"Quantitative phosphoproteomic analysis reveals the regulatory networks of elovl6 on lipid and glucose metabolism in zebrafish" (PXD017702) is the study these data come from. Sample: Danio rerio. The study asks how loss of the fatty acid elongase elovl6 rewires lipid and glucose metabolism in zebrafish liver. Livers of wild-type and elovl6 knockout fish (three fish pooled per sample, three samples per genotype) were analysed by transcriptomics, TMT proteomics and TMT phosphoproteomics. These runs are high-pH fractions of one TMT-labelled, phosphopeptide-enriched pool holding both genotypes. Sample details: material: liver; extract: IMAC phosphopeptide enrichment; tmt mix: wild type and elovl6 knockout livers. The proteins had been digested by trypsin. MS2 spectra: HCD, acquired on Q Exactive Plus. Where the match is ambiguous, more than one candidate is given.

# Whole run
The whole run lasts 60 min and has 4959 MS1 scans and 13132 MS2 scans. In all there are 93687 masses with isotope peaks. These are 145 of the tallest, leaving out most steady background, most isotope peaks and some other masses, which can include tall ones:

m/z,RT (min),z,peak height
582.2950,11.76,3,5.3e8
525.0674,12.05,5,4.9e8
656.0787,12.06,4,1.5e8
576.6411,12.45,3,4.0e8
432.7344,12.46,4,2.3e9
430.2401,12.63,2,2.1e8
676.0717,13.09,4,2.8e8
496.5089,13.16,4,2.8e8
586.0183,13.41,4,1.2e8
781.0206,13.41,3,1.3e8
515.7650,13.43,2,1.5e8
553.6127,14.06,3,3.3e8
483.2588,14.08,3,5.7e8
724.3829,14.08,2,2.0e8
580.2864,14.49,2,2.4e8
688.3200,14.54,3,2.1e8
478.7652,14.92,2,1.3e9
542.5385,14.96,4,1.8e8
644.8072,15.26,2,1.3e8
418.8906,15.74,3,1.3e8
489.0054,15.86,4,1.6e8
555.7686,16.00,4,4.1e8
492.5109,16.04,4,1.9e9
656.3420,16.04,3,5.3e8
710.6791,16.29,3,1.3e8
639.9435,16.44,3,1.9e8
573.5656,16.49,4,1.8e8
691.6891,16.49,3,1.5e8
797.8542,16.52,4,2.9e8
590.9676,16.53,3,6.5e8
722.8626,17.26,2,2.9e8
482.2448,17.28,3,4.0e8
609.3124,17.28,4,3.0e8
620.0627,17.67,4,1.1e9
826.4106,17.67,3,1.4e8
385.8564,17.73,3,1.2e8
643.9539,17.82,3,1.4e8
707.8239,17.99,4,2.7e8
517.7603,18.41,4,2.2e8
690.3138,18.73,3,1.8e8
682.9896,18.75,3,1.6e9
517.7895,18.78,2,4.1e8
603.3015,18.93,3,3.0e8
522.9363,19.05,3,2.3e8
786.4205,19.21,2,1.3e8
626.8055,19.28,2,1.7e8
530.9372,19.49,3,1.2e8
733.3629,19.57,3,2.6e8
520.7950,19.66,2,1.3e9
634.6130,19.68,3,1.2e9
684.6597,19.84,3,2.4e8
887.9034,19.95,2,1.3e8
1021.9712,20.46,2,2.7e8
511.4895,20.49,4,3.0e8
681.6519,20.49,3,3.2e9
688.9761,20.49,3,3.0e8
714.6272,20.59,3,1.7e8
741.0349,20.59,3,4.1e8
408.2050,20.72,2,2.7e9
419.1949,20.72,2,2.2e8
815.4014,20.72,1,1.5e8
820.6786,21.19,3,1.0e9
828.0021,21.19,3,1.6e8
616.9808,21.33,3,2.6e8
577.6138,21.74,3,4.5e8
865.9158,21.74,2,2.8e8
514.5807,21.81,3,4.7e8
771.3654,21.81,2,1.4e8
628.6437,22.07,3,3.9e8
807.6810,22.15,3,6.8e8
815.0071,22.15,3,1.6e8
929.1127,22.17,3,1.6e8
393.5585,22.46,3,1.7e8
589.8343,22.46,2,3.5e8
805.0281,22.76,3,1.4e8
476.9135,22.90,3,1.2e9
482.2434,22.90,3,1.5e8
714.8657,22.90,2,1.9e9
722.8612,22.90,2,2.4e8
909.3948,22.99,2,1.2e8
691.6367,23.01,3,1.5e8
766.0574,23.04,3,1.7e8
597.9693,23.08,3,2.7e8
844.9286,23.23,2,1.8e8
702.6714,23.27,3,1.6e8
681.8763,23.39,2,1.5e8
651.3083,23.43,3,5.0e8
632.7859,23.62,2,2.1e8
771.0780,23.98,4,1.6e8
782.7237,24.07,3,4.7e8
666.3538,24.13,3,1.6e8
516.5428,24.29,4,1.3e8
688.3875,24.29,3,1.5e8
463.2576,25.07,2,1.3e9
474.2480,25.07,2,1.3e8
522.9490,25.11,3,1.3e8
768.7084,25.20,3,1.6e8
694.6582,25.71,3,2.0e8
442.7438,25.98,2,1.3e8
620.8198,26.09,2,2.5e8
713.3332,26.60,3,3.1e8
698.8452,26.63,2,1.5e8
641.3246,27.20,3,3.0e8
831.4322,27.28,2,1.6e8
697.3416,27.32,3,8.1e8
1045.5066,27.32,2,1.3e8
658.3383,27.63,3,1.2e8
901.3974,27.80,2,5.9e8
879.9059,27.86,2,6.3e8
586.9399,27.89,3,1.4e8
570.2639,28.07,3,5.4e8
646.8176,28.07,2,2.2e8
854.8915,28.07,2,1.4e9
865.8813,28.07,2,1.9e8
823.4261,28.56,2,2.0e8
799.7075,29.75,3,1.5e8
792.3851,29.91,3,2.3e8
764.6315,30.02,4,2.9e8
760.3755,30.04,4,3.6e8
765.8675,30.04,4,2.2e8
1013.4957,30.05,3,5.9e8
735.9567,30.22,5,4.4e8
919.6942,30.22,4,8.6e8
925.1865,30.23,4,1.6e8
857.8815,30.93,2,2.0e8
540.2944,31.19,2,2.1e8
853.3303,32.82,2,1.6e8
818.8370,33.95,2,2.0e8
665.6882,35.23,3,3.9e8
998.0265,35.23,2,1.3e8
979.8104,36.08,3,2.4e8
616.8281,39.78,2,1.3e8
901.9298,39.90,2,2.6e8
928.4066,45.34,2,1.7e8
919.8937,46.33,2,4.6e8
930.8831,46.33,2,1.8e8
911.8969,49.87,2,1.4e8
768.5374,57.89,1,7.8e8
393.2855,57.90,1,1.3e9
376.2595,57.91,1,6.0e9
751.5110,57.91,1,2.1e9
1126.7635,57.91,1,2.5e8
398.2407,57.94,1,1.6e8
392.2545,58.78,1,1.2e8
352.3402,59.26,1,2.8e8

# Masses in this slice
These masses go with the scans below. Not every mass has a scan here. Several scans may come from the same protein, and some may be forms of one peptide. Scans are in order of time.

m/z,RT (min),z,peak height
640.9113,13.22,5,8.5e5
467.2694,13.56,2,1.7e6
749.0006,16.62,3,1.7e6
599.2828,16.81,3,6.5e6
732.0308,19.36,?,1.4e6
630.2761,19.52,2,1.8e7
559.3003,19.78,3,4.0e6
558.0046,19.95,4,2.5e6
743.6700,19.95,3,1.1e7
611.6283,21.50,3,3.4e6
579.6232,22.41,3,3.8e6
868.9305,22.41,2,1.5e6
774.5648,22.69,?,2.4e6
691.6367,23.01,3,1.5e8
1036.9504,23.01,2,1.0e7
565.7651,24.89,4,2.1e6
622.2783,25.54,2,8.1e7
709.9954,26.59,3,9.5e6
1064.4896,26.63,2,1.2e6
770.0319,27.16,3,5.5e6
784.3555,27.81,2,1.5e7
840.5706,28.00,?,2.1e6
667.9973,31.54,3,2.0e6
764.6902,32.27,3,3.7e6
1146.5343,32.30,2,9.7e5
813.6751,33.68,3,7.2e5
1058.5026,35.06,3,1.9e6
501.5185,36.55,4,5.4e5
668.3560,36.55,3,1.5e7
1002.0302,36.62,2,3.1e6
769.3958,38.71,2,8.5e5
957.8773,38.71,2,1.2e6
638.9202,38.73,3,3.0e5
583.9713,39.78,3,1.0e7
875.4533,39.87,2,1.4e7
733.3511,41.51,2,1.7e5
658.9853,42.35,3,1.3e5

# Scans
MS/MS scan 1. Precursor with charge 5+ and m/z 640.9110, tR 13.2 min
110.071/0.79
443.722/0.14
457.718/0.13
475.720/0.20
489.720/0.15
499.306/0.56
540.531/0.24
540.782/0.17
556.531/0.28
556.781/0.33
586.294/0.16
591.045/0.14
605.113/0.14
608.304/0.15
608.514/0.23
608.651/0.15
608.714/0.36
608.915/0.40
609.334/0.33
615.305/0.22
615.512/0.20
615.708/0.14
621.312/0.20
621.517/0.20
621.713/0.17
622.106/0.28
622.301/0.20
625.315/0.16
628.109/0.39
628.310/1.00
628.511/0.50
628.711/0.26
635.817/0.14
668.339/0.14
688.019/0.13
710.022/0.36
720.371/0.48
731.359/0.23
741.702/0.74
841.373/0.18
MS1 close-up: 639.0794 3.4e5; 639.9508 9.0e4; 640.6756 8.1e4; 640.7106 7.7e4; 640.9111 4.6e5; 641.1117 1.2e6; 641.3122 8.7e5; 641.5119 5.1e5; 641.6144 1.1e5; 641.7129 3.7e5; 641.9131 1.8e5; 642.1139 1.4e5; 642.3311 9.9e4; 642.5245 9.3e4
Fragment assignments: none
Matches: not identified

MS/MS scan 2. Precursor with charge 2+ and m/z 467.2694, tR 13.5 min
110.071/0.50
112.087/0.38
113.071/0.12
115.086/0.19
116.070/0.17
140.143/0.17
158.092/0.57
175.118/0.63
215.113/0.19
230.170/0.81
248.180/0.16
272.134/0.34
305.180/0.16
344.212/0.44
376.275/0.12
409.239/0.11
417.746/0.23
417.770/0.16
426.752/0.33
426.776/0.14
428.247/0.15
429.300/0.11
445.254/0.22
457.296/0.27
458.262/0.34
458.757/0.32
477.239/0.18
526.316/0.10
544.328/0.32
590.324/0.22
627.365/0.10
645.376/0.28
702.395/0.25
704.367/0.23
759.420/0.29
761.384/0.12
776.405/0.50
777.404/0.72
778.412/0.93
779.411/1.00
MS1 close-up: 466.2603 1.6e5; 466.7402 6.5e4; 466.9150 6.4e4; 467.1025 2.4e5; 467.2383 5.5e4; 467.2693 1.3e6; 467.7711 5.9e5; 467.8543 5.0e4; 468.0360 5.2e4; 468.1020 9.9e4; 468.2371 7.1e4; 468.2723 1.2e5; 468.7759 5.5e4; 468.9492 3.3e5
Fragment assignments: intact tag (230.170), y1 (175.118), y1-NH3 (158.092), b1 (344.212), immonium R-NH3 (112.087), p-H2O 2+ (458.262), y3-NH3 (272.134), b3 (544.328), p-NH3 2+ (458.757), b6 (759.420), b4 (645.376), b2 (457.296), b5 (702.395), y6 (590.324), y2-NH3 (215.113), y5 (477.239), a2 (429.300), b4-H2O (627.365), b3-H2O (526.316)
Matches:
- (+229.16)-NLSTGGR, probability 0.99
Protein: Bromodomain adjacent to zinc finger domain protein 2B isoform X1 (baz2ba, A0A8M9Q6K1)

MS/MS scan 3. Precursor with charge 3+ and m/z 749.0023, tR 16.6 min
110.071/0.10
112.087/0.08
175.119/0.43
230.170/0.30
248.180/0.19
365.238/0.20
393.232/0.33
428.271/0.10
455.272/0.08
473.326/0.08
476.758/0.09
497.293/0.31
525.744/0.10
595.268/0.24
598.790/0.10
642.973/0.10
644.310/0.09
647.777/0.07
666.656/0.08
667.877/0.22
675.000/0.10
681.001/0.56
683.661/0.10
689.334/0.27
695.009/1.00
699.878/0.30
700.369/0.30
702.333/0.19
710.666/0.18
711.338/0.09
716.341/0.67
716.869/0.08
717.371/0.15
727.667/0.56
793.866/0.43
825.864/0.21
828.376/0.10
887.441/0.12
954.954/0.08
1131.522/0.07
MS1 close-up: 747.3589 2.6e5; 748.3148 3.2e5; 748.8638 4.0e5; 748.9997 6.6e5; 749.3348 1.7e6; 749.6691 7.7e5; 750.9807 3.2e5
Fragment assignments: p-H3PO4 3+ (716.341), p-CH4SO 3+ (727.667), y1 (175.119), b1 (393.232), y4-H3PO4 (497.293), intact tag (230.170), y4 (595.268), b12 2+ (825.864), a1 (365.238), b6-CH4SO (887.441), y10-H3PO4 2+ (598.790), y3 (428.271), y8 2+ (525.744), y8-H3PO4 2+ (476.758), immonium R-NH3 (112.087), y10 2+ (647.777)
Matches:
- (+229.16)-YPM(+15.99)QADEDRPSDS(+79.97)PRR, probability 0.90
Protein: Uncharacterized protein isoform X1 (wu:fb93h01, A0A8M2B9X5)

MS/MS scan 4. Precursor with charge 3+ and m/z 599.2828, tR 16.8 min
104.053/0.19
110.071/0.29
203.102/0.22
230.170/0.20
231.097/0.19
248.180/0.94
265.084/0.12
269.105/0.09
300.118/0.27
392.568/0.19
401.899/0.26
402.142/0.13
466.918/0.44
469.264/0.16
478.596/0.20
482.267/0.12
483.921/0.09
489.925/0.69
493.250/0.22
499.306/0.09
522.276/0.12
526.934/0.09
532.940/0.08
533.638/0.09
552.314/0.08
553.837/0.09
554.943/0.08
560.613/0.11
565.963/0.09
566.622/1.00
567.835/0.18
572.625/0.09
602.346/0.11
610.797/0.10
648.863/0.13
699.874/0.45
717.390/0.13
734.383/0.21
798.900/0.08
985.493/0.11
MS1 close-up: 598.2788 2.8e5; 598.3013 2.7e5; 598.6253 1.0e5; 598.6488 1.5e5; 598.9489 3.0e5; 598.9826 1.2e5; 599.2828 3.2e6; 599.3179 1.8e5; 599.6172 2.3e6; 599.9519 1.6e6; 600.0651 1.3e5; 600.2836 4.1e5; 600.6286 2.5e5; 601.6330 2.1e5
Fragment assignments: p-H3PO4 3+ (566.622), immonium H (110.071), y6 2+ (493.250), intact tag (230.170), immonium M (104.053), y3 (402.142), b8-H3PO4 2+ (648.863), b9-H3PO4 2+ (717.390), y2 (265.084), y6 (985.493)
Matches:
- (+229.16)-TESPS(+79.97)PEK(+229.16)HMD, probability 0.45
- (+229.16)-TES(+79.97)PSPEK(+229.16)HMD, probability 0.35
- (+229.16)-T(+79.97)ESPSPEK(+229.16)HMD, probability 0.05
The peaks do not settle the modification site.
Protein: Capping protein, Arp2/3 and myosin-I linker protein 2 isoform X1 (carmil2, A0AC58HU45)

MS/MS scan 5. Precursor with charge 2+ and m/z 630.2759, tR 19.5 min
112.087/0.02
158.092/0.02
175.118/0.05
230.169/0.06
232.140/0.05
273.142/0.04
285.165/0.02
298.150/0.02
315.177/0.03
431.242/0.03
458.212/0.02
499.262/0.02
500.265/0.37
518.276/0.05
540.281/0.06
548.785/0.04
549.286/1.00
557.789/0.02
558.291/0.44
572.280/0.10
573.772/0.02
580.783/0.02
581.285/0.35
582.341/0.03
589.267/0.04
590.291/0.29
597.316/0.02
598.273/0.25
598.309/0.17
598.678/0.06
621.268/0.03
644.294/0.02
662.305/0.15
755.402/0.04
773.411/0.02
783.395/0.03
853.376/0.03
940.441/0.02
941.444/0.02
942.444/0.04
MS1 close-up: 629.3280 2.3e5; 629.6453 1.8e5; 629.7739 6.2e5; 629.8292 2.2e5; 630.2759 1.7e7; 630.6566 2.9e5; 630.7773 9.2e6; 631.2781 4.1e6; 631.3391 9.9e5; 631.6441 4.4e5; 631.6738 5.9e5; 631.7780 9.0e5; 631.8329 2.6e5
Fragment assignments: b4-H3PO4 (500.265), p-H3PO4 2+ (581.285), p-CH4SO 2+ (598.273), y5-CH4SO (598.309), y5 (662.305), intact tag (230.169), y2 (232.140), y1 (175.118), p-H2O 2+ (621.268), b6-H3PO4 (783.395), b3 (431.242), y3-CH4SO (315.177), immonium R-NH3 (112.087), b5-H3PO4 (597.316), y1-NH3 (158.092)
Matches:
- (+229.16)-GSGS(+79.97)PWM(+15.99)GR, probability 0.99
Protein: ADP-ribosylation factor guanine nucleotide-exchange factor 2 (brefeldin A-inhibited) (arfgef2, E7FCG1)

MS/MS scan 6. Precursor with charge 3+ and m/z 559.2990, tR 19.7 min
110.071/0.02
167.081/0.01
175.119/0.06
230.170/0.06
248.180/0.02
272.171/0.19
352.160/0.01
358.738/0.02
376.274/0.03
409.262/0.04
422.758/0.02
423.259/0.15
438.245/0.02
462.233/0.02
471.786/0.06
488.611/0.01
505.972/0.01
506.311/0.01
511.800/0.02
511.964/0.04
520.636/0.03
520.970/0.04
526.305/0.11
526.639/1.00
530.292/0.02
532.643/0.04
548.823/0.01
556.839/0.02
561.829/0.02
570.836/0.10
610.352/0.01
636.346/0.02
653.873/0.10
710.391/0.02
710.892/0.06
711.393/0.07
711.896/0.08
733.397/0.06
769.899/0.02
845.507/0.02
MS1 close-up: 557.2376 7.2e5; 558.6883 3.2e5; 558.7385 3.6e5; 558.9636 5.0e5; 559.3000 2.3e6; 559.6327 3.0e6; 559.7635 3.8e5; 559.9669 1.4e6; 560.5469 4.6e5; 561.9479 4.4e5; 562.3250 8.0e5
Fragment assignments: p-H3PO4 3+ (526.639), y2 (272.171), b3 2+ (423.259), b8-H3PO4 2+ (653.873), b6 2+ (570.836), y1 (175.119), intact tag (230.170), b4 2+ (471.786), y7-H3PO4 (733.397), b3 (845.507), y4-H3PO4 (438.245), b6-H2O 2+ (561.829), b2 2+ (358.738), y6-H3PO4 (636.346), b5-NH3 2+ (511.800), b7-H2O 2+ (610.352)
Matches:
- (+229.16)-EK(+229.16)EPPTPS(+79.97)PR, probability 0.90
- (+229.16)-EK(+229.16)EPPT(+79.97)PSPR, probability 0.10
The peaks do not settle the modification site.
Protein: Capping protein, Arp2/3 and myosin-I linker protein 2 isoform X1 (carmil2, A0AC58HU45)

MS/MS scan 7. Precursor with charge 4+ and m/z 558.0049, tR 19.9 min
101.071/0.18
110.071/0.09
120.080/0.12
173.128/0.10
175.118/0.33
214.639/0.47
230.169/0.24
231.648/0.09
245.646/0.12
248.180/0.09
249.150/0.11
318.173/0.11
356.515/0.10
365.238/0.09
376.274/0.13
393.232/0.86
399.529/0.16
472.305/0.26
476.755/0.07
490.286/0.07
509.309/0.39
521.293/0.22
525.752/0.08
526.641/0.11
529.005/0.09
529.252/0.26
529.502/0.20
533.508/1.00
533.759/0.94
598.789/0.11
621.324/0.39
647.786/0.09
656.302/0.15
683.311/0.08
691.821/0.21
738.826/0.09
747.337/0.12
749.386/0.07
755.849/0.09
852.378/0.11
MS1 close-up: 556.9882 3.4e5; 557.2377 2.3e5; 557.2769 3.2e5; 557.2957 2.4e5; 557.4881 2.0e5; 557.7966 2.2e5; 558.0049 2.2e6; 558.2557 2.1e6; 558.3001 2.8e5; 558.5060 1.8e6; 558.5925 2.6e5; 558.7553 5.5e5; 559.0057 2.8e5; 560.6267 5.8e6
Against scan 3, this peptide measures about 15.99 Da lighter. Recurring here: that scan's b1, y1 and y10 2+.
Fragment assignments: p-H3PO4 4+ (533.508), p-H3PO4 4+ isotope (533.759), b1 (393.232), y3 2+ (214.639), b3 (621.324), y1 (175.118), intact tag (230.169), y12-H3PO4 2+ (691.821), immonium Q (101.071), y11-H3PO4 2+ (656.302), y10-H3PO4 2+ (598.789), y4-H3PO4 2+ (249.150), b13-H3PO4 2+ (852.378), a1 (365.238), y13-H3PO4 2+ (755.849), y10 2+ (647.786), b4 (749.386), y8-H3PO4 2+ (476.755), b2 (490.286)
Matches:
- (+229.16)-YPMQADEDRPSDS(+79.97)PRR, probability 0.98
Protein: Uncharacterized protein isoform X1 (wu:fb93h01, A0A8M2B9X5)

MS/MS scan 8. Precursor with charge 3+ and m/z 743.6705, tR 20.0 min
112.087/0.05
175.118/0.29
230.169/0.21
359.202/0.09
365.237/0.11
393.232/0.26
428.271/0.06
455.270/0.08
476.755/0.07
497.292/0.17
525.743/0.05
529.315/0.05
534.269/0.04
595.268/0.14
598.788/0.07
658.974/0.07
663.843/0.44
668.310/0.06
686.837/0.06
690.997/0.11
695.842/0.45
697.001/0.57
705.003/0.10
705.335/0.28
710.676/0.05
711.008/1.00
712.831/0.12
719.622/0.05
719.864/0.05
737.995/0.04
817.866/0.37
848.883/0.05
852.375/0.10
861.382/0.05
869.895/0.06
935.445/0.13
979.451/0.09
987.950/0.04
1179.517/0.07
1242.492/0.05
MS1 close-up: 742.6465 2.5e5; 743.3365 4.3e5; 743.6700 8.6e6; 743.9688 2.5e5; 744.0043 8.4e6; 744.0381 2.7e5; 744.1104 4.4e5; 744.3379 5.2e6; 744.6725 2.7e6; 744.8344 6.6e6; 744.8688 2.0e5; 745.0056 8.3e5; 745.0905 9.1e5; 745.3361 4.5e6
Relative to scan 3, this peptide measures about 16.00 Da lighter. Shared peaks include that scan's b1, y1, y3, y4 and y8 2+. Moved by the same mass, divided by the ion's charge: that scan's b12 2+ to 817.866.
Fragment assignments: p-H3PO4 3+ (711.008), b12 2+ (817.866), y1 (175.118), b1 (393.232), intact tag (230.169), y4-H3PO4 (497.292), y4 (595.268), b6 (935.445), a1 (365.237), b13-H3PO4 2+ (852.375), b8 (1179.517), y10-H3PO4 2+ (598.788), y8-H3PO4 2+ (476.755), y3 (428.271), y15-H3PO4 2+ (869.895), b9 2+ (668.310), y8 2+ (525.743), immonium R-NH3 (112.087), y9-H3PO4 2+ (534.269), p-NH3 3+ (737.995)
Matches:
- (+229.16)-YPMQADEDRPSDS(+79.97)PRR, probability 0.99
Protein: Uncharacterized protein isoform X1 (wu:fb93h01, A0A8M2B9X5)

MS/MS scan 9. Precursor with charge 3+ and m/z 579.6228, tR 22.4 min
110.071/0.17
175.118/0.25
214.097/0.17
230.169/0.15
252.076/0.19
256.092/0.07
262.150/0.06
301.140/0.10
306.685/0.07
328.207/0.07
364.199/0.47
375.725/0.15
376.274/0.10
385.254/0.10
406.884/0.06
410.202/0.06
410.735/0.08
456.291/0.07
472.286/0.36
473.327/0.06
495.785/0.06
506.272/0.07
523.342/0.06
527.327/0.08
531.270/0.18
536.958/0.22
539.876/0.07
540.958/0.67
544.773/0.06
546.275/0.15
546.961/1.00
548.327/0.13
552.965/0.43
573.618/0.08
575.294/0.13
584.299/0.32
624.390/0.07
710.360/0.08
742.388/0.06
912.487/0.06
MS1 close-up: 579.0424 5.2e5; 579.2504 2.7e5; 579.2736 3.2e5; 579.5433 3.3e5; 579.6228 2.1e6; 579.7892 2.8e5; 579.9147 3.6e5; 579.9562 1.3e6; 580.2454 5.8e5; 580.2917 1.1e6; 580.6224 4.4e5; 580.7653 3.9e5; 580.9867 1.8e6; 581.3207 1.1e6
Fragment assignments: p-H3PO4 3+ (546.961), b4 2+ (364.199), y4 (472.286), b9-H3PO4 2+ (584.299), y1 (175.118), intact tag (230.169), p-H2O 3+ (573.618), b4-NH3 (710.360), b3 2+ (306.685), b7 2+ (506.272), y2 (262.150), y7-H3PO4 (742.388), y9-H3PO4 (912.487)
Matches:
- (+229.16)-RPEDLGNSS(+79.97)PLSR, probability 0.90
- (+229.16)-RPEDLGNS(+79.97)SPLSR, probability 0.10
The peaks do not settle the modification site.
Protein: Wee1-like protein kinase (wee1, Q6DRI0)

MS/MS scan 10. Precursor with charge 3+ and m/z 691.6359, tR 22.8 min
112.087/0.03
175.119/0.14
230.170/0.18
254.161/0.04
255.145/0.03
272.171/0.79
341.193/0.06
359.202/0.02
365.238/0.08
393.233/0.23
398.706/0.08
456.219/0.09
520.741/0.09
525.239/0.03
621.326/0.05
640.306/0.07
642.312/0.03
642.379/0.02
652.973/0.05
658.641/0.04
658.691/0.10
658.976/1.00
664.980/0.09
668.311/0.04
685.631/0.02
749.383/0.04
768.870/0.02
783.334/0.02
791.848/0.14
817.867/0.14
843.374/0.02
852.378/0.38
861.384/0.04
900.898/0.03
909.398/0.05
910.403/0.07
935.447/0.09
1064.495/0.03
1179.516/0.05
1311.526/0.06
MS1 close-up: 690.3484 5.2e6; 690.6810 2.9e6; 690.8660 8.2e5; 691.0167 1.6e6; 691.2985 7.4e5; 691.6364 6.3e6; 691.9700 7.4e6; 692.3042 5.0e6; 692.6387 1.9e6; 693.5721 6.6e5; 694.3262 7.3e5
Compared with scan 8, the neutral mass is about 156.10 Da lighter. Recurring here: scan 8's b1, b6, b8, b9 2+, b12 2+ and y1. Moved by the same mass: scan 8's y3 to 272.171 (y2 here).
Fragment assignments: p-H3PO4 3+ (658.976), y2 (272.171), b13-H3PO4 2+ (852.378), b1 (393.233), intact tag (230.170), b12 2+ (817.867), y1 (175.119), y14-H3PO4 2+ (791.848), y9-H3PO4 2+ (520.741), y4-H3PO4 (456.219), b6 (935.447), a1 (365.238), y7-H3PO4 2+ (398.706), y6-H3PO4 (640.306), y3-H3PO4 (341.193), b8 (1179.516), b3 (621.326), b4 (749.383), y2-H2O (254.161), b9 2+ (668.311), b7 (1064.495), immonium R-NH3 (112.087), b14-H3PO4 2+ (900.898), y2-NH3 (255.145), p-H2O 3+ (685.631)
Matches:
- (+229.16)-YPMQADEDRPSDS(+79.97)PR, probability 0.99
Protein: Uncharacterized protein isoform X1 (wu:fb93h01, A0A8M2B9X5)

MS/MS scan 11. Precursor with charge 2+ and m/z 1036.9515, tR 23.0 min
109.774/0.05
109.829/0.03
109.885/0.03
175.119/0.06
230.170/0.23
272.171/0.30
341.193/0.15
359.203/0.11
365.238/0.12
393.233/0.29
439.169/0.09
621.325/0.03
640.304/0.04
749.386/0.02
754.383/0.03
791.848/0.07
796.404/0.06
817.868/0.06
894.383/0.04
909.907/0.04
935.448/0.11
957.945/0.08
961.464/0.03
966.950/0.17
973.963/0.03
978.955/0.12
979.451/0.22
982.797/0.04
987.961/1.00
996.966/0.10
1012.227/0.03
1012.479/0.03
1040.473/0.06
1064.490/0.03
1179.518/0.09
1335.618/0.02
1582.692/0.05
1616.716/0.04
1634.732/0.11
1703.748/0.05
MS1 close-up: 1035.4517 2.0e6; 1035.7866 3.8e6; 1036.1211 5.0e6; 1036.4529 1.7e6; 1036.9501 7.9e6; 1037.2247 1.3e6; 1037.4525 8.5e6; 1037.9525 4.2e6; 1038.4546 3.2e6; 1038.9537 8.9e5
The same neutral mass as scan 10, in a different charge state and at about the same time. Recurring here: scan 10's b3, b4, b6, b7, b8, b12 2+, y1 and y2.
Fragment assignments: p-H3PO4 2+ (987.961), y2 (272.171), b1 (393.233), intact tag (230.170), y3-H3PO4 (341.193), a1 (365.238), b6 (935.448), b12 (1634.732), b8 (1179.518), y3 (439.169), y14-H3PO4 2+ (791.848), y7-H3PO4 (796.404), y1 (175.119), b12 2+ (817.868), y9-H3PO4 (1040.473), b13-H3PO4 (1703.748), y14-H3PO4 (1582.692), y7 (894.383), y6-H3PO4 (640.304), b12-H2O (1616.716), b7 (1064.490), b3 (621.325), b9 (1335.618), b4 (749.386)
Matches:
- (+229.16)-YPMQADEDRPSDS(+79.97)PR, probability 0.99
Protein: Uncharacterized protein isoform X1 (wu:fb93h01, A0A8M2B9X5)

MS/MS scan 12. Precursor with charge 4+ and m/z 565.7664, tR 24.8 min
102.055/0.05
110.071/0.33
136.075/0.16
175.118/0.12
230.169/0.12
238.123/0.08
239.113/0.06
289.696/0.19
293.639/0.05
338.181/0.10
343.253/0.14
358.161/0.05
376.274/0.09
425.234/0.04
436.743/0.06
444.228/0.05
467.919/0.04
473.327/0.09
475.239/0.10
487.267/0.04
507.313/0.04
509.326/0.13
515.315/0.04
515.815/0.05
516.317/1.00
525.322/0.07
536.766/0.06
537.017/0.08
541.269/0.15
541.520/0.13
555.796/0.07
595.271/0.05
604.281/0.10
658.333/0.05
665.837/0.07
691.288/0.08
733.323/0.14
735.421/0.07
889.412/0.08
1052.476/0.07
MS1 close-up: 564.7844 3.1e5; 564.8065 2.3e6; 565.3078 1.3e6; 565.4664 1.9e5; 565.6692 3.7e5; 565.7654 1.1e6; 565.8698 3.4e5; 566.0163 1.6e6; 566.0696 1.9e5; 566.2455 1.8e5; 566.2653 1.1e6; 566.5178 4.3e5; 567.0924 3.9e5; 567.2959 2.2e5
Fragment assignments: immonium H (110.071), immonium Y (136.075), p-H3PO4 4+ (541.269), y5 (733.323), b1 (343.253), p-H3PO4 4+ isotope (541.520), b3-H3PO4 (509.326), intact tag (230.169), y1 (175.118), y3 (475.239), y4 (604.281), y2 (338.181), y3 2+ (238.123), y7 (889.412), y8 (1052.476), b5-H3PO4 (735.421), b8-H3PO4 2+ (555.796), b10-H3PO4 2+ (665.837), b6-H3PO4 2+ (436.743), internal HT (239.113), y4-H2O 2+ (293.639), y9 2+ (595.271), y5-H2O 2+ (358.161), immonium E (102.055), b7-H3PO4 2+ (487.267)
Matches:
- (+229.16)-LPS(+79.97)PEHTHYGVEEHYR, probability 0.99
Protein: Uncharacterized protein isoform X1 (wu:fb93h01, A0A8M2B9X5)

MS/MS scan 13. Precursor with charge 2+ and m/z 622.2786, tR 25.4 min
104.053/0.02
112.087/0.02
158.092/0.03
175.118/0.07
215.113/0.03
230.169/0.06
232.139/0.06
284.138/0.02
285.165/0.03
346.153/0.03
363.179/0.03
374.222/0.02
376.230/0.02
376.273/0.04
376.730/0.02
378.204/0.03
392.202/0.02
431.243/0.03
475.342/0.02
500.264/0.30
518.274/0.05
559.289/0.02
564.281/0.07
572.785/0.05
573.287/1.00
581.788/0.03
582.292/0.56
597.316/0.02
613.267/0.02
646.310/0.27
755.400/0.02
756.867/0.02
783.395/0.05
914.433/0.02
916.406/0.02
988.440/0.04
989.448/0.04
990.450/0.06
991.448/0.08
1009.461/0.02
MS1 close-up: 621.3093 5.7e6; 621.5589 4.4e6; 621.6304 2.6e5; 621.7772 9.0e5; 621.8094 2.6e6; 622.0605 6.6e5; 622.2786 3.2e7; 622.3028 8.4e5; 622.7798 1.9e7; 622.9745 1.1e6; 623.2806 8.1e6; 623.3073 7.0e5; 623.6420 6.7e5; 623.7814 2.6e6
Compared with scan 5, this peptide measures about 15.99 Da lighter. Shared peaks include that scan's b3, y1 and y2. Shifted by that mass: scan 5's y5 to 646.310.
Fragment assignments: p-H3PO4 2+ (573.287), b4-H3PO4 (500.264), y5 (646.310), y1 (175.118), intact tag (230.169), y2 (232.139), b6-H3PO4 (783.395), y3 (363.179), y1-NH3 (158.092), y3-NH3 (346.153), b3 (431.243), y2-NH3 (215.113), b5-H3PO4 (597.316), immonium M (104.053), p-H2O 2+ (613.267), immonium R-NH3 (112.087), b2 (374.222), internal PW (284.138), b7-H3PO4 (914.433)
Matches:
- (+229.16)-GSGS(+79.97)PWMGR, probability 0.99
Protein: ADP-ribosylation factor guanine nucleotide-exchange factor 2 (brefeldin A-inhibited) (arfgef2, E7FCG1)

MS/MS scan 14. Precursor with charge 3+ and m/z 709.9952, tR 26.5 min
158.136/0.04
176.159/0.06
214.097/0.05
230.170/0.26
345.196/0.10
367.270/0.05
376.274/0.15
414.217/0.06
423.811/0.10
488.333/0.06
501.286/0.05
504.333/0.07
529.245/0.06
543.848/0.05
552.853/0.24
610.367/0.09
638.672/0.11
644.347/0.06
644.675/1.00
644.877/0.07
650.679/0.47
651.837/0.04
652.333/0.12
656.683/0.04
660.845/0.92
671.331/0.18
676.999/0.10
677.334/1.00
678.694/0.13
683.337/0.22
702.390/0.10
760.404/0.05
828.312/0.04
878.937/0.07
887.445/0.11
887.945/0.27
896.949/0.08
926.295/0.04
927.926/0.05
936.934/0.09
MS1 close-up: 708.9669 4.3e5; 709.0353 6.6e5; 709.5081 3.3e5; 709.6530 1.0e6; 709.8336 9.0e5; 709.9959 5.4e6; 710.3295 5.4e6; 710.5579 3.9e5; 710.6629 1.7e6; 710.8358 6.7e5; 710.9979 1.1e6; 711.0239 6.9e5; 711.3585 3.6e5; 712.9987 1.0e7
Fragment assignments: p-H3PO4 3+ (677.334), intact tag (230.170), y5 2+ (552.853), y1 (376.274), b1 (345.196), y8-H3PO4 2+ (702.390), y3 2+ (423.811), y6 2+ (610.367), y7-H3PO4 2+ (644.877), b2-H3PO4 (414.217), y4 2+ (488.333), b3-H3PO4 (529.245), y5-H2O 2+ (543.848), y2 2+ (367.270), b6-H3PO4 (926.295)
Matches:
- (+229.16)-DS(+79.97)DDS(+79.97)DEEIK(+229.16)K(+229.16), probability 0.99
Protein: Splicing factor 3B subunit 2 (sf3b2, A7YT51)

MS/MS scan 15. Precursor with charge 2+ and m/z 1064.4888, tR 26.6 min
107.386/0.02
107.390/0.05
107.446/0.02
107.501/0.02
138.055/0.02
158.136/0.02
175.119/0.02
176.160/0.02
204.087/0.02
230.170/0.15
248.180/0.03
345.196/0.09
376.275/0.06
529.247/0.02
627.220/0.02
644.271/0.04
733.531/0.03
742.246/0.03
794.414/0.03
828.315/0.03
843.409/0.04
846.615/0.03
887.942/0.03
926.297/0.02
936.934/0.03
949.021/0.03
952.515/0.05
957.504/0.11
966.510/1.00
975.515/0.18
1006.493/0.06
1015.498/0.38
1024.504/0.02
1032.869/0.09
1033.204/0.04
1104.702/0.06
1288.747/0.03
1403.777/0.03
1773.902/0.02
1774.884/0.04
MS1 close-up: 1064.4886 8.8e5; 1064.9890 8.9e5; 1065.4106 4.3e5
Fragment assignments: p-H3PO4 2+ (1015.498), intact tag (230.170), b1 (345.196), y1 (376.275), y5 (1104.702), b4-H3PO4 (644.271), y10-H3PO4 2+ (843.409), b4 (742.246), y2 (733.531), y7-H3PO4 (1288.747), y3 (846.615), y8-H3PO4 (1403.777), b3-H3PO4 (529.247), b6-H3PO4 (926.297), b3 (627.220)
Matches:
- (+229.16)-DS(+79.97)DDS(+79.97)DEEIK(+229.16)K(+229.16), probability 0.99
Protein: Splicing factor 3B subunit 2 (sf3b2, A7YT51)

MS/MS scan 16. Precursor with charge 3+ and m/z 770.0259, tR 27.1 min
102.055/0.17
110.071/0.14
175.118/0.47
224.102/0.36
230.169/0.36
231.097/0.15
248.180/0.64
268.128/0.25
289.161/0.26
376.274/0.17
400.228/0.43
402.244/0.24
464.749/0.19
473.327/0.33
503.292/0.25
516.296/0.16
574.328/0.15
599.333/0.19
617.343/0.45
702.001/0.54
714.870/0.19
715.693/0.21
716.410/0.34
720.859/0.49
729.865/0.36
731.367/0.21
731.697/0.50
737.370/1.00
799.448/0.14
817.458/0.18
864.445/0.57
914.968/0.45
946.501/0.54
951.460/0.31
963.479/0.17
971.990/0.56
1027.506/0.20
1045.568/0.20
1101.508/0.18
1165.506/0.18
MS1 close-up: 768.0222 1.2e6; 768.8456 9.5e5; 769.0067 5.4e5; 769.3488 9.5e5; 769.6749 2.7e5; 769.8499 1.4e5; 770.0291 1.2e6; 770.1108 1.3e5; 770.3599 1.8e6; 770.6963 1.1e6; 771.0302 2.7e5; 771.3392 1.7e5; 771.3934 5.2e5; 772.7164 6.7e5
Fragment assignments: b8 (946.501), y1 (175.118), b5 (617.343), intact tag (230.169), b6 (716.410), y2 (289.161), y4 (503.292), y3 (402.244), b9 (1045.568), b5-H2O (599.333), y10-H3PO4 (1165.506), b7 (817.458), immonium E (102.055), b4 (516.296), y5 (574.328), b7-H2O (799.448)
Matches:
- (+229.16)-GAASTVTEVSC(+57.02)QS(+79.97)M(+15.99)ATLNR, probability 0.75
- (+229.16)-GAASTVTEVS(+79.97)C(+57.02)QSM(+15.99)ATLNR, probability 0.25
The peaks do not settle the modification site.
Protein: NEDD4-binding protein 3 isoform X1 (n4bp3, A0AC58H8X7)

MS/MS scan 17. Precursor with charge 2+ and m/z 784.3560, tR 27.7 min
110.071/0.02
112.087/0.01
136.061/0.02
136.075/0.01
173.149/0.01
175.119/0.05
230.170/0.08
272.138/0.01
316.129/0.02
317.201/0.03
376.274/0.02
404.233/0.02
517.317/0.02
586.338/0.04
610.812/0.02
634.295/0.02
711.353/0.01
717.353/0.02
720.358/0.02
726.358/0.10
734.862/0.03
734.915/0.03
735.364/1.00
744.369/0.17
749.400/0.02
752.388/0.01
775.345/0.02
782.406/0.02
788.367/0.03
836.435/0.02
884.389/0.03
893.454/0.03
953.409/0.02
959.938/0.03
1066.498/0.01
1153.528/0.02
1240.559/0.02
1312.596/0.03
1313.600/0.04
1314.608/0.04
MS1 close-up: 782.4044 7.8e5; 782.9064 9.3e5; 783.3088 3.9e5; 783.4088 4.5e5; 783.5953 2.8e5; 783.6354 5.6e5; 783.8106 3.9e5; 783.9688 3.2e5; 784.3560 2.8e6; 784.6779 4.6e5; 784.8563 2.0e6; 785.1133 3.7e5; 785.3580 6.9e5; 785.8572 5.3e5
Fragment assignments: p-H3PO4 2+ (735.364), intact tag (230.170), y1 (175.119), b4-H3PO4 (586.338), b1 (317.201), y8 (884.389), b7-H3PO4 (893.454), y6 (634.295), b2 (404.233), y9-H3PO4 (953.409), b3 (517.317), p-H2O 2+ (775.345), b5-H3PO4 (749.400), b6-H3PO4 (836.435), y11-H3PO4 (1153.528), y10-H3PO4 (1066.498), immonium Y (136.075), immonium R-NH3 (112.087)
Matches:
- (+229.16)-SSLS(+79.97)YSGPSMSR, probability 0.98
Protein: Keratin, type II cytoskeletal 8 (krt8, Q6NWF6) (or a close relative)

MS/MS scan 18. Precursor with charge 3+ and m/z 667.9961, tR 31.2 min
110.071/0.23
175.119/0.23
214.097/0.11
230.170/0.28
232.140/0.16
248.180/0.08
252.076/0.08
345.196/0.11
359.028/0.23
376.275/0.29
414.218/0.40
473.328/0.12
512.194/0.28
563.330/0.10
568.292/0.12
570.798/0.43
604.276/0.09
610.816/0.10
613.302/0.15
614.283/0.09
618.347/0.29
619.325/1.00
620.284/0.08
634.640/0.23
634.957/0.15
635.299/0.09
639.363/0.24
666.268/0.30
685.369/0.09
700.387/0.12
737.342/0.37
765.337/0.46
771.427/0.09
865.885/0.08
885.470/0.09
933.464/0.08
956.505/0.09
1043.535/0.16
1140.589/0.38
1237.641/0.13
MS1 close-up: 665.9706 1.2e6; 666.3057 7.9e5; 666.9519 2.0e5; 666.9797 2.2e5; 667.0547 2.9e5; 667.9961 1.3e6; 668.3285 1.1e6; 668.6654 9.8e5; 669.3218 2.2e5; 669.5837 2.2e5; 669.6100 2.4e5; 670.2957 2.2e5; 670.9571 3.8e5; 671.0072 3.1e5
Fragment assignments: y11 2+ (619.325), b5 (765.337), y10 2+ (570.798), b2-H3PO4 (414.218), y10 (1140.589), a5 (737.342), b4 (666.268), intact tag (230.170), b2 (512.194), immonium H (110.071), y1 (175.119), y9 (1043.535), y11 (1237.641), y5 (700.387), b4-H3PO4 (568.292), b1 (345.196), y4 (563.330), y11-NH3 2+ (610.816), y6 (771.427), y7 (885.470), y8 (956.505)
Matches:
- (+229.16)-DS(+79.97)PGVPPSANAHQLFR, probability 0.99
Protein: Ribosomal protein S6 kinase (rps6ka3a, A0A0R4ID09)

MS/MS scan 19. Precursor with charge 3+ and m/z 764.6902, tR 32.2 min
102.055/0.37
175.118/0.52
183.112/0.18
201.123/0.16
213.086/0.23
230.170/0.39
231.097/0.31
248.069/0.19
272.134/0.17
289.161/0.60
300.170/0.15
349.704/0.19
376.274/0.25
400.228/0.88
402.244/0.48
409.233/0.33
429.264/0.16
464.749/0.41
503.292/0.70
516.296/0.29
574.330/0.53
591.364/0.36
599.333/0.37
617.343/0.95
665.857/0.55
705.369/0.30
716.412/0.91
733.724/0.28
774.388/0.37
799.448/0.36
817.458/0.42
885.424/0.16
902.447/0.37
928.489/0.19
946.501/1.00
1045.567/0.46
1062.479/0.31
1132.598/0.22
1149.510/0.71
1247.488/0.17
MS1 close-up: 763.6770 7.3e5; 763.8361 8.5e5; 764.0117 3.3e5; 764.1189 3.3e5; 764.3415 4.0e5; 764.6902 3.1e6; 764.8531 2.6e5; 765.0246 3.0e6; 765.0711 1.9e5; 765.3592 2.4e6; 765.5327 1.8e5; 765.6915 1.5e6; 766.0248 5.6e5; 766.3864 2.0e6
Fragment assignments: b8 (946.501), b5 (617.343), b6 (716.412), y10-H3PO4 (1149.510), y4 (503.292), y2 (289.161), y5 (574.330), y1 (175.118), y3 (402.244), b9 (1045.567), b7 (817.458), intact tag (230.170), y8-H3PO4 (902.447), immonium E (102.055), y7-H3PO4 (774.388), b5-H2O (599.333), b7-H2O (799.448), internal TE (231.097), y9-H3PO4 (1062.479), y6 (705.369), b4 (516.296), internal TE-H2O (213.086), b10 (1132.598), b8-H2O (928.489), internal SC(+57.02) (248.069), internal TV-H2O (183.112), y2-NH3 (272.134), y10 (1247.488), internal TV (201.123), b3 (429.264)
Matches:
- (+229.16)-GAASTVTEVSC(+57.02)QS(+79.97)MATLNR, probability 0.99
Protein: NEDD4-binding protein 3 isoform X1 (n4bp3, A0AC58H8X7)

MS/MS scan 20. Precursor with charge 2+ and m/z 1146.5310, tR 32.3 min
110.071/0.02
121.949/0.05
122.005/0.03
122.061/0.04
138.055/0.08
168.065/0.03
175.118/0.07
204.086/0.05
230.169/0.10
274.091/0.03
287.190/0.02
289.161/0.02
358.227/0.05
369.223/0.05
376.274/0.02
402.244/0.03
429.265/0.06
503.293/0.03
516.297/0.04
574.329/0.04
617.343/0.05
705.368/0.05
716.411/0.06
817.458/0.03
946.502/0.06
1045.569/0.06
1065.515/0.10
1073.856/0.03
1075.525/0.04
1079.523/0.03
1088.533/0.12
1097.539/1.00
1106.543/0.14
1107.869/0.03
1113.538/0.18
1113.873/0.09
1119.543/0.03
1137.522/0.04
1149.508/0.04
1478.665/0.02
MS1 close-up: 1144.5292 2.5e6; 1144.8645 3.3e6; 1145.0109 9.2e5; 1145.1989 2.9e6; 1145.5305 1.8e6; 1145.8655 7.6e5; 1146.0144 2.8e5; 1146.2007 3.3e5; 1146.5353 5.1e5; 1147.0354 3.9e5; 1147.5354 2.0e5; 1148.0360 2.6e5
Same neutral mass as scan 19, in a different charge state and at about the same time. The peaks in common include that scan's b8, b9, y1, y2, y3, y4, y5 and y6.
Fragment assignments: p-H3PO4 2+ (1097.539), intact tag (230.169), y1 (175.118), b8 (946.502), b6 (716.411), b9 (1045.569), b3 (429.265), b5 (617.343), b2 (358.227), y6 (705.368), p-H2O 2+ (1137.522), y10-H3PO4 (1149.508), b4 (516.297), y5 (574.329), b7 (817.458), y4 (503.293), y3 (402.244), b1 (287.190), y13-H3PO4 (1478.665), y2 (289.161)
Matches:
- (+229.16)-GAASTVTEVSC(+57.02)QS(+79.97)MATLNR, probability 0.55
- (+229.16)-GAASTVTEVS(+79.97)C(+57.02)QSMATLNR, probability 0.45
The peaks do not settle the modification site.
Protein: NEDD4-binding protein 3 isoform X1 (n4bp3, A0AC58H8X7)

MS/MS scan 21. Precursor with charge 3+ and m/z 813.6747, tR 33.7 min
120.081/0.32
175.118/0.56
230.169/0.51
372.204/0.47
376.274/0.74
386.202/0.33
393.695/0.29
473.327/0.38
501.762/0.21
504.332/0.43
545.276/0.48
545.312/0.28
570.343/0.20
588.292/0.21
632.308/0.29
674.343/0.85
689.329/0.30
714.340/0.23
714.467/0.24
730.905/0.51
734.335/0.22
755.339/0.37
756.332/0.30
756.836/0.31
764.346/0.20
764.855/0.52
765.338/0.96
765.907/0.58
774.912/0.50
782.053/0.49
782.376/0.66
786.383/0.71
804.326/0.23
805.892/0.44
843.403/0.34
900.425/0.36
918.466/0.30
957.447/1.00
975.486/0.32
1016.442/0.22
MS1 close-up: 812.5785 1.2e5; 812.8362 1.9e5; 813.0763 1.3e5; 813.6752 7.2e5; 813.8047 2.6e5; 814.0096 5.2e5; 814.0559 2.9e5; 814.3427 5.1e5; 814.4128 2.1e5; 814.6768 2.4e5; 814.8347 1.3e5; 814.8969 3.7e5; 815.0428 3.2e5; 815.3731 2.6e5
Fragment assignments: y12 (957.447), b5-H3PO4 (674.343), y9 (786.383), y1 (175.118), intact tag (230.169), y6 (545.276), y11 (900.425), y10 (843.403), immonium F (120.081), b8-H3PO4 (975.486), b7-H3PO4 (918.466), y8 (689.329), y7 (632.308), y9 2+ (393.695), b7 (1016.442), b4-NH3 (588.292)
Matches:
- (+229.16)-GNFGS(+79.97)PFGGS(+79.97)GQGGGPGSGGANAR, probability 0.90
Protein: Heterogeneous nuclear ribonucleoprotein M (hnrnpm, F1R2E0)

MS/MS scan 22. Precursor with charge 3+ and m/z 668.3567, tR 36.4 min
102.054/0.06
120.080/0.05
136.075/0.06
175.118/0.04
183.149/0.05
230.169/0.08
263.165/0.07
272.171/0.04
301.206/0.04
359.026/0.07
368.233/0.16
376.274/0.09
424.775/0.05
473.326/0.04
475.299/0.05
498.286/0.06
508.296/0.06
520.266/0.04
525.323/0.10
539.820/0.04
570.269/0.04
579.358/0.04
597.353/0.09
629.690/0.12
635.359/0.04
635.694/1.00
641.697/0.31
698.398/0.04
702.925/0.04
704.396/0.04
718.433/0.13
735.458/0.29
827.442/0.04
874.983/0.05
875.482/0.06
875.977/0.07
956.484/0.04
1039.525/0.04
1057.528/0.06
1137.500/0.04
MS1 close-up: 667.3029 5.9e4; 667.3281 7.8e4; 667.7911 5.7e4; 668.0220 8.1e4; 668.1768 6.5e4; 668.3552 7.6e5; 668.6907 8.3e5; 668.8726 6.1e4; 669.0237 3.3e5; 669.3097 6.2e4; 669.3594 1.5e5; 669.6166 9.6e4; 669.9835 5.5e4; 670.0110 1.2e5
Fragment assignments: p-H3PO4 3+ (635.694), y6 (735.458), y6 2+ (368.233), y6-NH3 (718.433), y4 (525.323), b4-H3PO4 (597.353), intact tag (230.169), y4 2+ (263.165), b3-H3PO4 (498.286), immonium E (102.054), y4-NH3 (508.296), b8-H3PO4 (1057.528), y8 2+ (475.299), y7 2+ (424.775), y2 (272.171), b6-H3PO4 (827.442), b7-H3PO4 (956.484), y12 2+ (704.396), y1 (175.118), b8-H2O (1137.500), y9 2+ (539.820), b1 (301.206), b5-H3PO4 (698.398)
Matches:
- (+229.16)-AQS(+79.97)VTEETLPIPRPR, probability 0.98
Protein: Capping protein, Arp2/3 and myosin-I linker protein 2 isoform X1 (carmil2, A0AC58HU45)

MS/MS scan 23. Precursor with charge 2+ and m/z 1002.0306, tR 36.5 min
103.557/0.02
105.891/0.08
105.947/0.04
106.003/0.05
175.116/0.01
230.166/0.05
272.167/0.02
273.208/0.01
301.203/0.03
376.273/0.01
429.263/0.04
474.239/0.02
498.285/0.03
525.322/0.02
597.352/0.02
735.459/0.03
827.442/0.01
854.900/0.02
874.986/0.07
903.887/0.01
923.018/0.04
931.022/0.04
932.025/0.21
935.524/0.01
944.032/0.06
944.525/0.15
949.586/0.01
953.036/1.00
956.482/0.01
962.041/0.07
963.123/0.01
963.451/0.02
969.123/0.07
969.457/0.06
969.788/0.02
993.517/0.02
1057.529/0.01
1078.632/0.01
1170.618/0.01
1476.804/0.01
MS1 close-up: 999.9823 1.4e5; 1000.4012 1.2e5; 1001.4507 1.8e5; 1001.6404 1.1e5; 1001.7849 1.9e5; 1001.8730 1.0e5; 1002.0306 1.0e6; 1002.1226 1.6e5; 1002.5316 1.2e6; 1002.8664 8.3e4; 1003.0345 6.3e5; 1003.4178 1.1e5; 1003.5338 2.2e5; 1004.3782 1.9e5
Same neutral mass as scan 22, in a different charge state and at about the same time. The peaks in common include scan 22's b1, y1, y2, y4 and y6.
Fragment assignments: p-H3PO4 2+ (953.036), intact tag (230.166), b2 (429.263), b1 (301.203), y6 (735.459), b3-H3PO4 (498.285), b4-H3PO4 (597.352), p-NH3 2+ (993.517), y4 (525.322), y2 (272.167), b9-H3PO4 (1170.618), y9 (1078.632), y1 (175.116), y8 (949.586), a1 (273.208), b8-H3PO4 (1057.529), b7-H3PO4 (956.482), y13-H3PO4 (1476.804), b6-H3PO4 (827.442)
Matches:
- (+229.16)-AQS(+79.97)VTEETLPIPRPR, probability 0.95
- (+229.16)-AQSVT(+79.97)EETLPIPRPR, probability 0.05
The peaks do not settle the modification site.
Protein: Capping protein, Arp2/3 and myosin-I linker protein 2 isoform X1 (carmil2, A0AC58HU45)

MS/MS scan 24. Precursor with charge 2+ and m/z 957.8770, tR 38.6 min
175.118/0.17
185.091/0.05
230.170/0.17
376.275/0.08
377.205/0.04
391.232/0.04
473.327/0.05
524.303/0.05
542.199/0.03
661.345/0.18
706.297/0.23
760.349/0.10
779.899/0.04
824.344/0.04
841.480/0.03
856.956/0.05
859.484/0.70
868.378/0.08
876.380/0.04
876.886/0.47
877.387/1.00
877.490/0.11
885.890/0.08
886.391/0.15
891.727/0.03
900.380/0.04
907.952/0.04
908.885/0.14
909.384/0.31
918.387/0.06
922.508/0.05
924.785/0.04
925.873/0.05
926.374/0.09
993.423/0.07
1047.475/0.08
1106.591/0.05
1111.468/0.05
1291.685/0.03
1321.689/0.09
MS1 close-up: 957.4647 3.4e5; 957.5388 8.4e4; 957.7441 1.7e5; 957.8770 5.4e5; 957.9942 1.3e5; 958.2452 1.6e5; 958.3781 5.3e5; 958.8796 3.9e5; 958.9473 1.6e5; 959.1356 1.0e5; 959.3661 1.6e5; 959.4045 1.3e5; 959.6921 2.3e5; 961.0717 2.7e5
Fragment assignments: y6 (706.297), intact tag (230.170), y1 (175.118), p-H3PO4 2+ (908.885), b6-CH4SO (760.349), p-CH4SO 2+ isotope (926.374), y9-H3PO4 (993.423), b9-H3PO4 (1111.468), p-CH4SO 2+ (925.873), b1 (377.205), b6 (824.344)
Matches:
- (+229.16)-M(+15.99)SGGMDFAS(+79.97)PMGMDR, probability 0.90
Protein: Heterogeneous nuclear ribonucleoprotein M (hnrnpm, F1R2E0)

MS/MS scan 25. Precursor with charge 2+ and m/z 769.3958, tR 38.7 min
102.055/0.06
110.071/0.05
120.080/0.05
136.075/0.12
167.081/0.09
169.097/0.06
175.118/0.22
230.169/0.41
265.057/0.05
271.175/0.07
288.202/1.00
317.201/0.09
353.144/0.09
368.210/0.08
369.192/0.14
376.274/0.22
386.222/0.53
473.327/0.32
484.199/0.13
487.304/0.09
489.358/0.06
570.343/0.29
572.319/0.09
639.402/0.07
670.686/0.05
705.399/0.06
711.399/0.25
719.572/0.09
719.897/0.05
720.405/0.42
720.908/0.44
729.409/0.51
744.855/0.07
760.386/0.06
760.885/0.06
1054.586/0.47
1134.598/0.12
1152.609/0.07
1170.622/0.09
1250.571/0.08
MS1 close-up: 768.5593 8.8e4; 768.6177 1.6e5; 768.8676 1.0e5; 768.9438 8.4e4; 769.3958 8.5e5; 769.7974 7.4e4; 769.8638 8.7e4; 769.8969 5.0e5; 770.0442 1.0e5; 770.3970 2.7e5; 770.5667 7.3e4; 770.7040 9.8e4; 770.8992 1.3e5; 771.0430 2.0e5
Fragment assignments: y2 (288.202), b2-H3PO4 (386.222), y9 (1054.586), p-H3PO4 2+ isotope (720.908), p-H3PO4 2+ (720.405), intact tag (230.169), y1 (175.118), b2 (484.199), b1 (317.201), b9-H3PO4 (1152.609), y2-NH3 (271.175), immonium E (102.055), internal PA (169.097), p-NH3 2+ (760.885), p-H2O 2+ (760.386), internal S(+79.97)P (265.057)
Matches:
- (+229.16)-SS(+79.97)PALQELDLR, probability 0.90
Protein: Centrosomal protein 78 (cep78, F1Q543)

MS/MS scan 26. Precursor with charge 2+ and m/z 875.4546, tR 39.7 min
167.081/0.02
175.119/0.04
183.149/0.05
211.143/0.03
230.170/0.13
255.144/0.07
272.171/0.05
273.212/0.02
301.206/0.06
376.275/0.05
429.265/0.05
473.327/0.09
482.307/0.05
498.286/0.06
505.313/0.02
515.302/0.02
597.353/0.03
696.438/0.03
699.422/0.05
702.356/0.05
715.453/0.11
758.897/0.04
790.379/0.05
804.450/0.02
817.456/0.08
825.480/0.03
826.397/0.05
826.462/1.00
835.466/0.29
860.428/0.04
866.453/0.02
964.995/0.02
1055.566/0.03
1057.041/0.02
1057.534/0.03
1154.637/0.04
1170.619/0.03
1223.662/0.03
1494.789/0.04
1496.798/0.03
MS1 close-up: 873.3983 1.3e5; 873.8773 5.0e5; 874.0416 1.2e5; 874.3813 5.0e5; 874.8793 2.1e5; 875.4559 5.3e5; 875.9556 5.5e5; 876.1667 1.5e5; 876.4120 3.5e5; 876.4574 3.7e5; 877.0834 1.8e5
Compared with scan 23, this peptide measures about 253.15 Da lighter. Shared peaks include that scan's b1, b2, y1 and y2. Moved by the same mass: scan 23's y6 to 482.307 (y4 here), y8 to 696.438 (y6 here), y9 to 825.480 (y7 here).
Fragment assignments: p-H3PO4 2+ (826.462), intact tag (230.170), y2-NH3 (255.144), b3-H3PO4 (498.286), b1 (301.206), y4 (482.307), internal LP-CO (183.149), y2 (272.171), b2 (429.265), y10 (1154.637), y1 (175.119), y9 (1055.566), b8-H3PO4 (1057.534), y6 (696.438), y7 (825.480), b9-H3PO4 (1170.619), b4-H3PO4 (597.353), internal LP (211.143), y11-H3PO4 (1223.662), a1 (273.212), p-H2O 2+ (866.453)
Matches:
- (+229.16)-AQS(+79.97)VTEETLPIPR, probability 0.99
Protein: Capping protein, Arp2/3 and myosin-I linker protein 2 isoform X1 (carmil2, A0AC58HU45)

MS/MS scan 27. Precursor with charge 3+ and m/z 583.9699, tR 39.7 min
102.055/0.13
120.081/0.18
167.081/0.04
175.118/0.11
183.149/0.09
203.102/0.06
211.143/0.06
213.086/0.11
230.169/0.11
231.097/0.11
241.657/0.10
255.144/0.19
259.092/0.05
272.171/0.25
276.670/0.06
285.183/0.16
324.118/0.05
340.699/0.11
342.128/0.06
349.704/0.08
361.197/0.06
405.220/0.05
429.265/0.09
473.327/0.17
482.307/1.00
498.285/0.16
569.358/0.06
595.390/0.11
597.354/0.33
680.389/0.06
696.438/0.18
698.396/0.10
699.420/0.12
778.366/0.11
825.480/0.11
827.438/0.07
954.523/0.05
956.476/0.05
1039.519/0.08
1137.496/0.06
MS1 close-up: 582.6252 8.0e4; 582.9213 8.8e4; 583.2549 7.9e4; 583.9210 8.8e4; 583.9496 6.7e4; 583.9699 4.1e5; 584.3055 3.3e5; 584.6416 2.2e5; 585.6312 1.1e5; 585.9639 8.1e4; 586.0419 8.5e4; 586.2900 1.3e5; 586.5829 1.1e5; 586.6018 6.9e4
Same neutral mass as scan 26, at another charge and at about the same time. The peaks in common include that scan's b2, y1, y2, y4, y6 and y7.
Fragment assignments: y4 (482.307), b4-H3PO4 (597.354), y2 (272.171), y2-NH3 (255.144), y6 (696.438), b3-H3PO4 (498.285), immonium E (102.055), y1 (175.118), y5 (595.390), internal TE (231.097), y7 (825.480), b5-H2O (778.366), internal TE-H2O (213.086), intact tag (230.169), b5-H3PO4 (698.396), y4 2+ (241.657), internal LP-CO (183.149), b2 (429.265), b6-H3PO4 (827.438), internal LP (211.143), b8-H2O (1137.496), internal TE-CO (203.102), y8 (954.523), b7-H3PO4 (956.476), internal EE (259.092)
Matches:
- (+229.16)-AQS(+79.97)VTEETLPIPR, probability 0.98
Protein: Capping protein, Arp2/3 and myosin-I linker protein 2 isoform X1 (carmil2, A0AC58HU45)

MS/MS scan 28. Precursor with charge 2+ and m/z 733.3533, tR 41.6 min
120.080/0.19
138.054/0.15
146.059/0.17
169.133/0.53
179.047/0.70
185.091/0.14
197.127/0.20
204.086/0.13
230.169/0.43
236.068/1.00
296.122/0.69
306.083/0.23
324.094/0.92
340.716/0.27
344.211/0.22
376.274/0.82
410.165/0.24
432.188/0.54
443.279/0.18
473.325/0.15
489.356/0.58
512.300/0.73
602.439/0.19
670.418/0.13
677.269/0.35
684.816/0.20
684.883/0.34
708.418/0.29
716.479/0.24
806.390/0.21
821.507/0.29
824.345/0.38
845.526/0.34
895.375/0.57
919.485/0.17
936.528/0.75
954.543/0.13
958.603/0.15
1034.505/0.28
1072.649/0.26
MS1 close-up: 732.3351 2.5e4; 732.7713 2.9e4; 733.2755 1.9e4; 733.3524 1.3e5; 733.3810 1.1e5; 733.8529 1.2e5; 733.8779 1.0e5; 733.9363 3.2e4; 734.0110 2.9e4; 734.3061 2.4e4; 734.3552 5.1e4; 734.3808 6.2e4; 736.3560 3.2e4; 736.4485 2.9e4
Fragment assignments: y2 (236.068), b7-H3PO4 (936.528), b3-H3PO4 (512.300), y1 (179.047), y4 (432.188), intact tag (230.169), b5-H3PO4 (708.418), b6-H3PO4 (821.507), b7 (1034.505), b1 (344.211), b5 (806.390), b2 (443.279), b6 (919.485)
Matches:
- (+229.16)-NVS(+79.97)PVLDPVGC(+57.02), probability 0.99
Protein: Ribosomal protein S6 kinase (rps6ka3a, A0A0R4ID09)

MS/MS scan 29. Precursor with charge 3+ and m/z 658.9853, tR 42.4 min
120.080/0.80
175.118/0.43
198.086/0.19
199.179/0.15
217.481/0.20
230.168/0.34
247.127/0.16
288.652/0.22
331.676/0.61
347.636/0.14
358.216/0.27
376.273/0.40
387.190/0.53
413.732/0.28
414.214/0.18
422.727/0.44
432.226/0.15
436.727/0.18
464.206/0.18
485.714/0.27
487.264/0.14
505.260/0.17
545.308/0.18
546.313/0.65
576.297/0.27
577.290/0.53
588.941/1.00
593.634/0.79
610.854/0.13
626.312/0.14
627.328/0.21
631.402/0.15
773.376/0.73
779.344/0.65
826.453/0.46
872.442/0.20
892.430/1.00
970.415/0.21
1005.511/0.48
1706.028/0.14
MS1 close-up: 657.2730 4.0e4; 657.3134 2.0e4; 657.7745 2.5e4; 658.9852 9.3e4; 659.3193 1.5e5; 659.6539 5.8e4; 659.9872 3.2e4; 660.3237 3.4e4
Fragment assignments: y8 (892.430), b6-H3PO4 (773.376), y7 (779.344), y5 (577.290), y9 (1005.511), y1 (175.118), intact tag (230.168), b4 (576.297), b7 (970.415), b7-H3PO4 (872.442), y4 (464.206), b3 (505.260)
Matches:
- (+229.16)-AM(+15.99)GAS(+79.97)QVIISDLSSDR, probability 0.99
Protein: Sorbitol dehydrogenase (sord, F1Q713)

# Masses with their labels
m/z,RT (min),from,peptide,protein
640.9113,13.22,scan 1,unknown,-
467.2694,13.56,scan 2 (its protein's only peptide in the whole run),(+229.16)-NLSTGGR,baz2ba (rests on one peptide)
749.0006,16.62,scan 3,(+229.16)-YPM(+15.99)QADEDRPSDS(+79.97)PRR,wu:fb93h01
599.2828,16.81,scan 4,(+229.16)-TESPS(+79.97)PEK(+229.16)HMD (site uncertain),carmil2
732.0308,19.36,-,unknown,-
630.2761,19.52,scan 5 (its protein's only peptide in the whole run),(+229.16)-GSGS(+79.97)PWM(+15.99)GR,arfgef2 (rests on one peptide)
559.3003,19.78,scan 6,(+229.16)-EK(+229.16)EPPTPS(+79.97)PR (site uncertain),carmil2
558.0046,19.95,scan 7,(+229.16)-YPMQADEDRPSDS(+79.97)PRR,wu:fb93h01
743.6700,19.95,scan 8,(+229.16)-YPMQADEDRPSDS(+79.97)PRR,wu:fb93h01
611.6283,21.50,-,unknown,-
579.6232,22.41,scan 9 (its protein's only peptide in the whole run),(+229.16)-RPEDLGNSS(+79.97)PLSR (site uncertain),wee1 (rests on one peptide)
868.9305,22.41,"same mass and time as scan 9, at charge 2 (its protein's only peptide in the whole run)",(+229.16)-RPEDLGNSS(+79.97)PLSR (site uncertain),wee1 (rests on one peptide)
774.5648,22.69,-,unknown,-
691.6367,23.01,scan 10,(+229.16)-YPMQADEDRPSDS(+79.97)PR,wu:fb93h01
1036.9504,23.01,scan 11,(+229.16)-YPMQADEDRPSDS(+79.97)PR,wu:fb93h01
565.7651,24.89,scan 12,(+229.16)-LPS(+79.97)PEHTHYGVEEHYR,wu:fb93h01
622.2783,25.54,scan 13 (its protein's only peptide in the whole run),(+229.16)-GSGS(+79.97)PWMGR,arfgef2 (rests on one peptide)
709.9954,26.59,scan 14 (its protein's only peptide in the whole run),(+229.16)-DS(+79.97)DDS(+79.97)DEEIK(+229.16)K(+229.16),sf3b2 (rests on one peptide)
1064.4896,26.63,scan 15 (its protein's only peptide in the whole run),(+229.16)-DS(+79.97)DDS(+79.97)DEEIK(+229.16)K(+229.16),sf3b2 (rests on one peptide)
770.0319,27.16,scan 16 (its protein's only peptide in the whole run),(+229.16)-GAASTVTEVSC(+57.02)QS(+79.97)M(+15.99)ATLNR (site uncertain),n4bp3 (rests on one peptide)
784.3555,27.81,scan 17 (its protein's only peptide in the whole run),(+229.16)-SSLS(+79.97)YSGPSMSR,krt8 (or a close relative) (rests on one peptide)
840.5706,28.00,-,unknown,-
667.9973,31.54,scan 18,(+229.16)-DS(+79.97)PGVPPSANAHQLFR,rps6ka3a
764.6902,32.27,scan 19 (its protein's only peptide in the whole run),(+229.16)-GAASTVTEVSC(+57.02)QS(+79.97)MATLNR,n4bp3 (rests on one peptide)
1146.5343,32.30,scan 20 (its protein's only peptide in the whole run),(+229.16)-GAASTVTEVSC(+57.02)QS(+79.97)MATLNR (site uncertain),n4bp3 (rests on one peptide)
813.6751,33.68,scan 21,(+229.16)-GNFGS(+79.97)PFGGS(+79.97)GQGGGPGSGGANAR,hnrnpm
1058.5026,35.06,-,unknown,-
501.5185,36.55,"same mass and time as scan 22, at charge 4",(+229.16)-AQS(+79.97)VTEETLPIPRPR,carmil2
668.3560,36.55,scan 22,(+229.16)-AQS(+79.97)VTEETLPIPRPR,carmil2
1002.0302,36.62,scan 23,(+229.16)-AQS(+79.97)VTEETLPIPRPR (site uncertain),carmil2
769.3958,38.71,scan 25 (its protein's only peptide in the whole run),(+229.16)-SS(+79.97)PALQELDLR,cep78 (rests on one peptide)
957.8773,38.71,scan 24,(+229.16)-M(+15.99)SGGMDFAS(+79.97)PMGMDR,hnrnpm
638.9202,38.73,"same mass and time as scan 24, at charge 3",(+229.16)-M(+15.99)SGGMDFAS(+79.97)PMGMDR,hnrnpm
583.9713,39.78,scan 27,(+229.16)-AQS(+79.97)VTEETLPIPR,carmil2
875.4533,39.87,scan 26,(+229.16)-AQS(+79.97)VTEETLPIPR,carmil2
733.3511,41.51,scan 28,(+229.16)-NVS(+79.97)PVLDPVGC(+57.02),rps6ka3a
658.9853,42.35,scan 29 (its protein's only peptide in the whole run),(+229.16)-AM(+15.99)GAS(+79.97)QVIISDLSSDR,sord (rests on one peptide)

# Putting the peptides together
- Scans 3, 7, 8, 10, 11 and 12: 3 peptides of Uncharacterized protein isoform X1 (wu:fb93h01, A0A8M2B9X5). These scans cover residues 88-103 and 109-124 of its 675 residues.
- Scans 4, 6, 22, 23, 26 and 27: 4 peptides of Capping protein, Arp2/3 and myosin-I linker protein 2 isoform X1 (carmil2, A0AC58HU45). These scans cover residues 1498-1507, 1531-1545 and 1668-1678 of its 1678 residues.
- Scans 18 and 28: 2 peptides of Ribosomal protein S6 kinase (rps6ka3a, A0A0R4ID09). These scans cover residues 359-374 and 706-716 of its 733 residues.
- Scans 21 and 24: 2 peptides of Heterogeneous nuclear ribonucleoprotein M (hnrnpm, F1R2E0). These scans cover residues 543-557 and 612-635 of its 715 residues.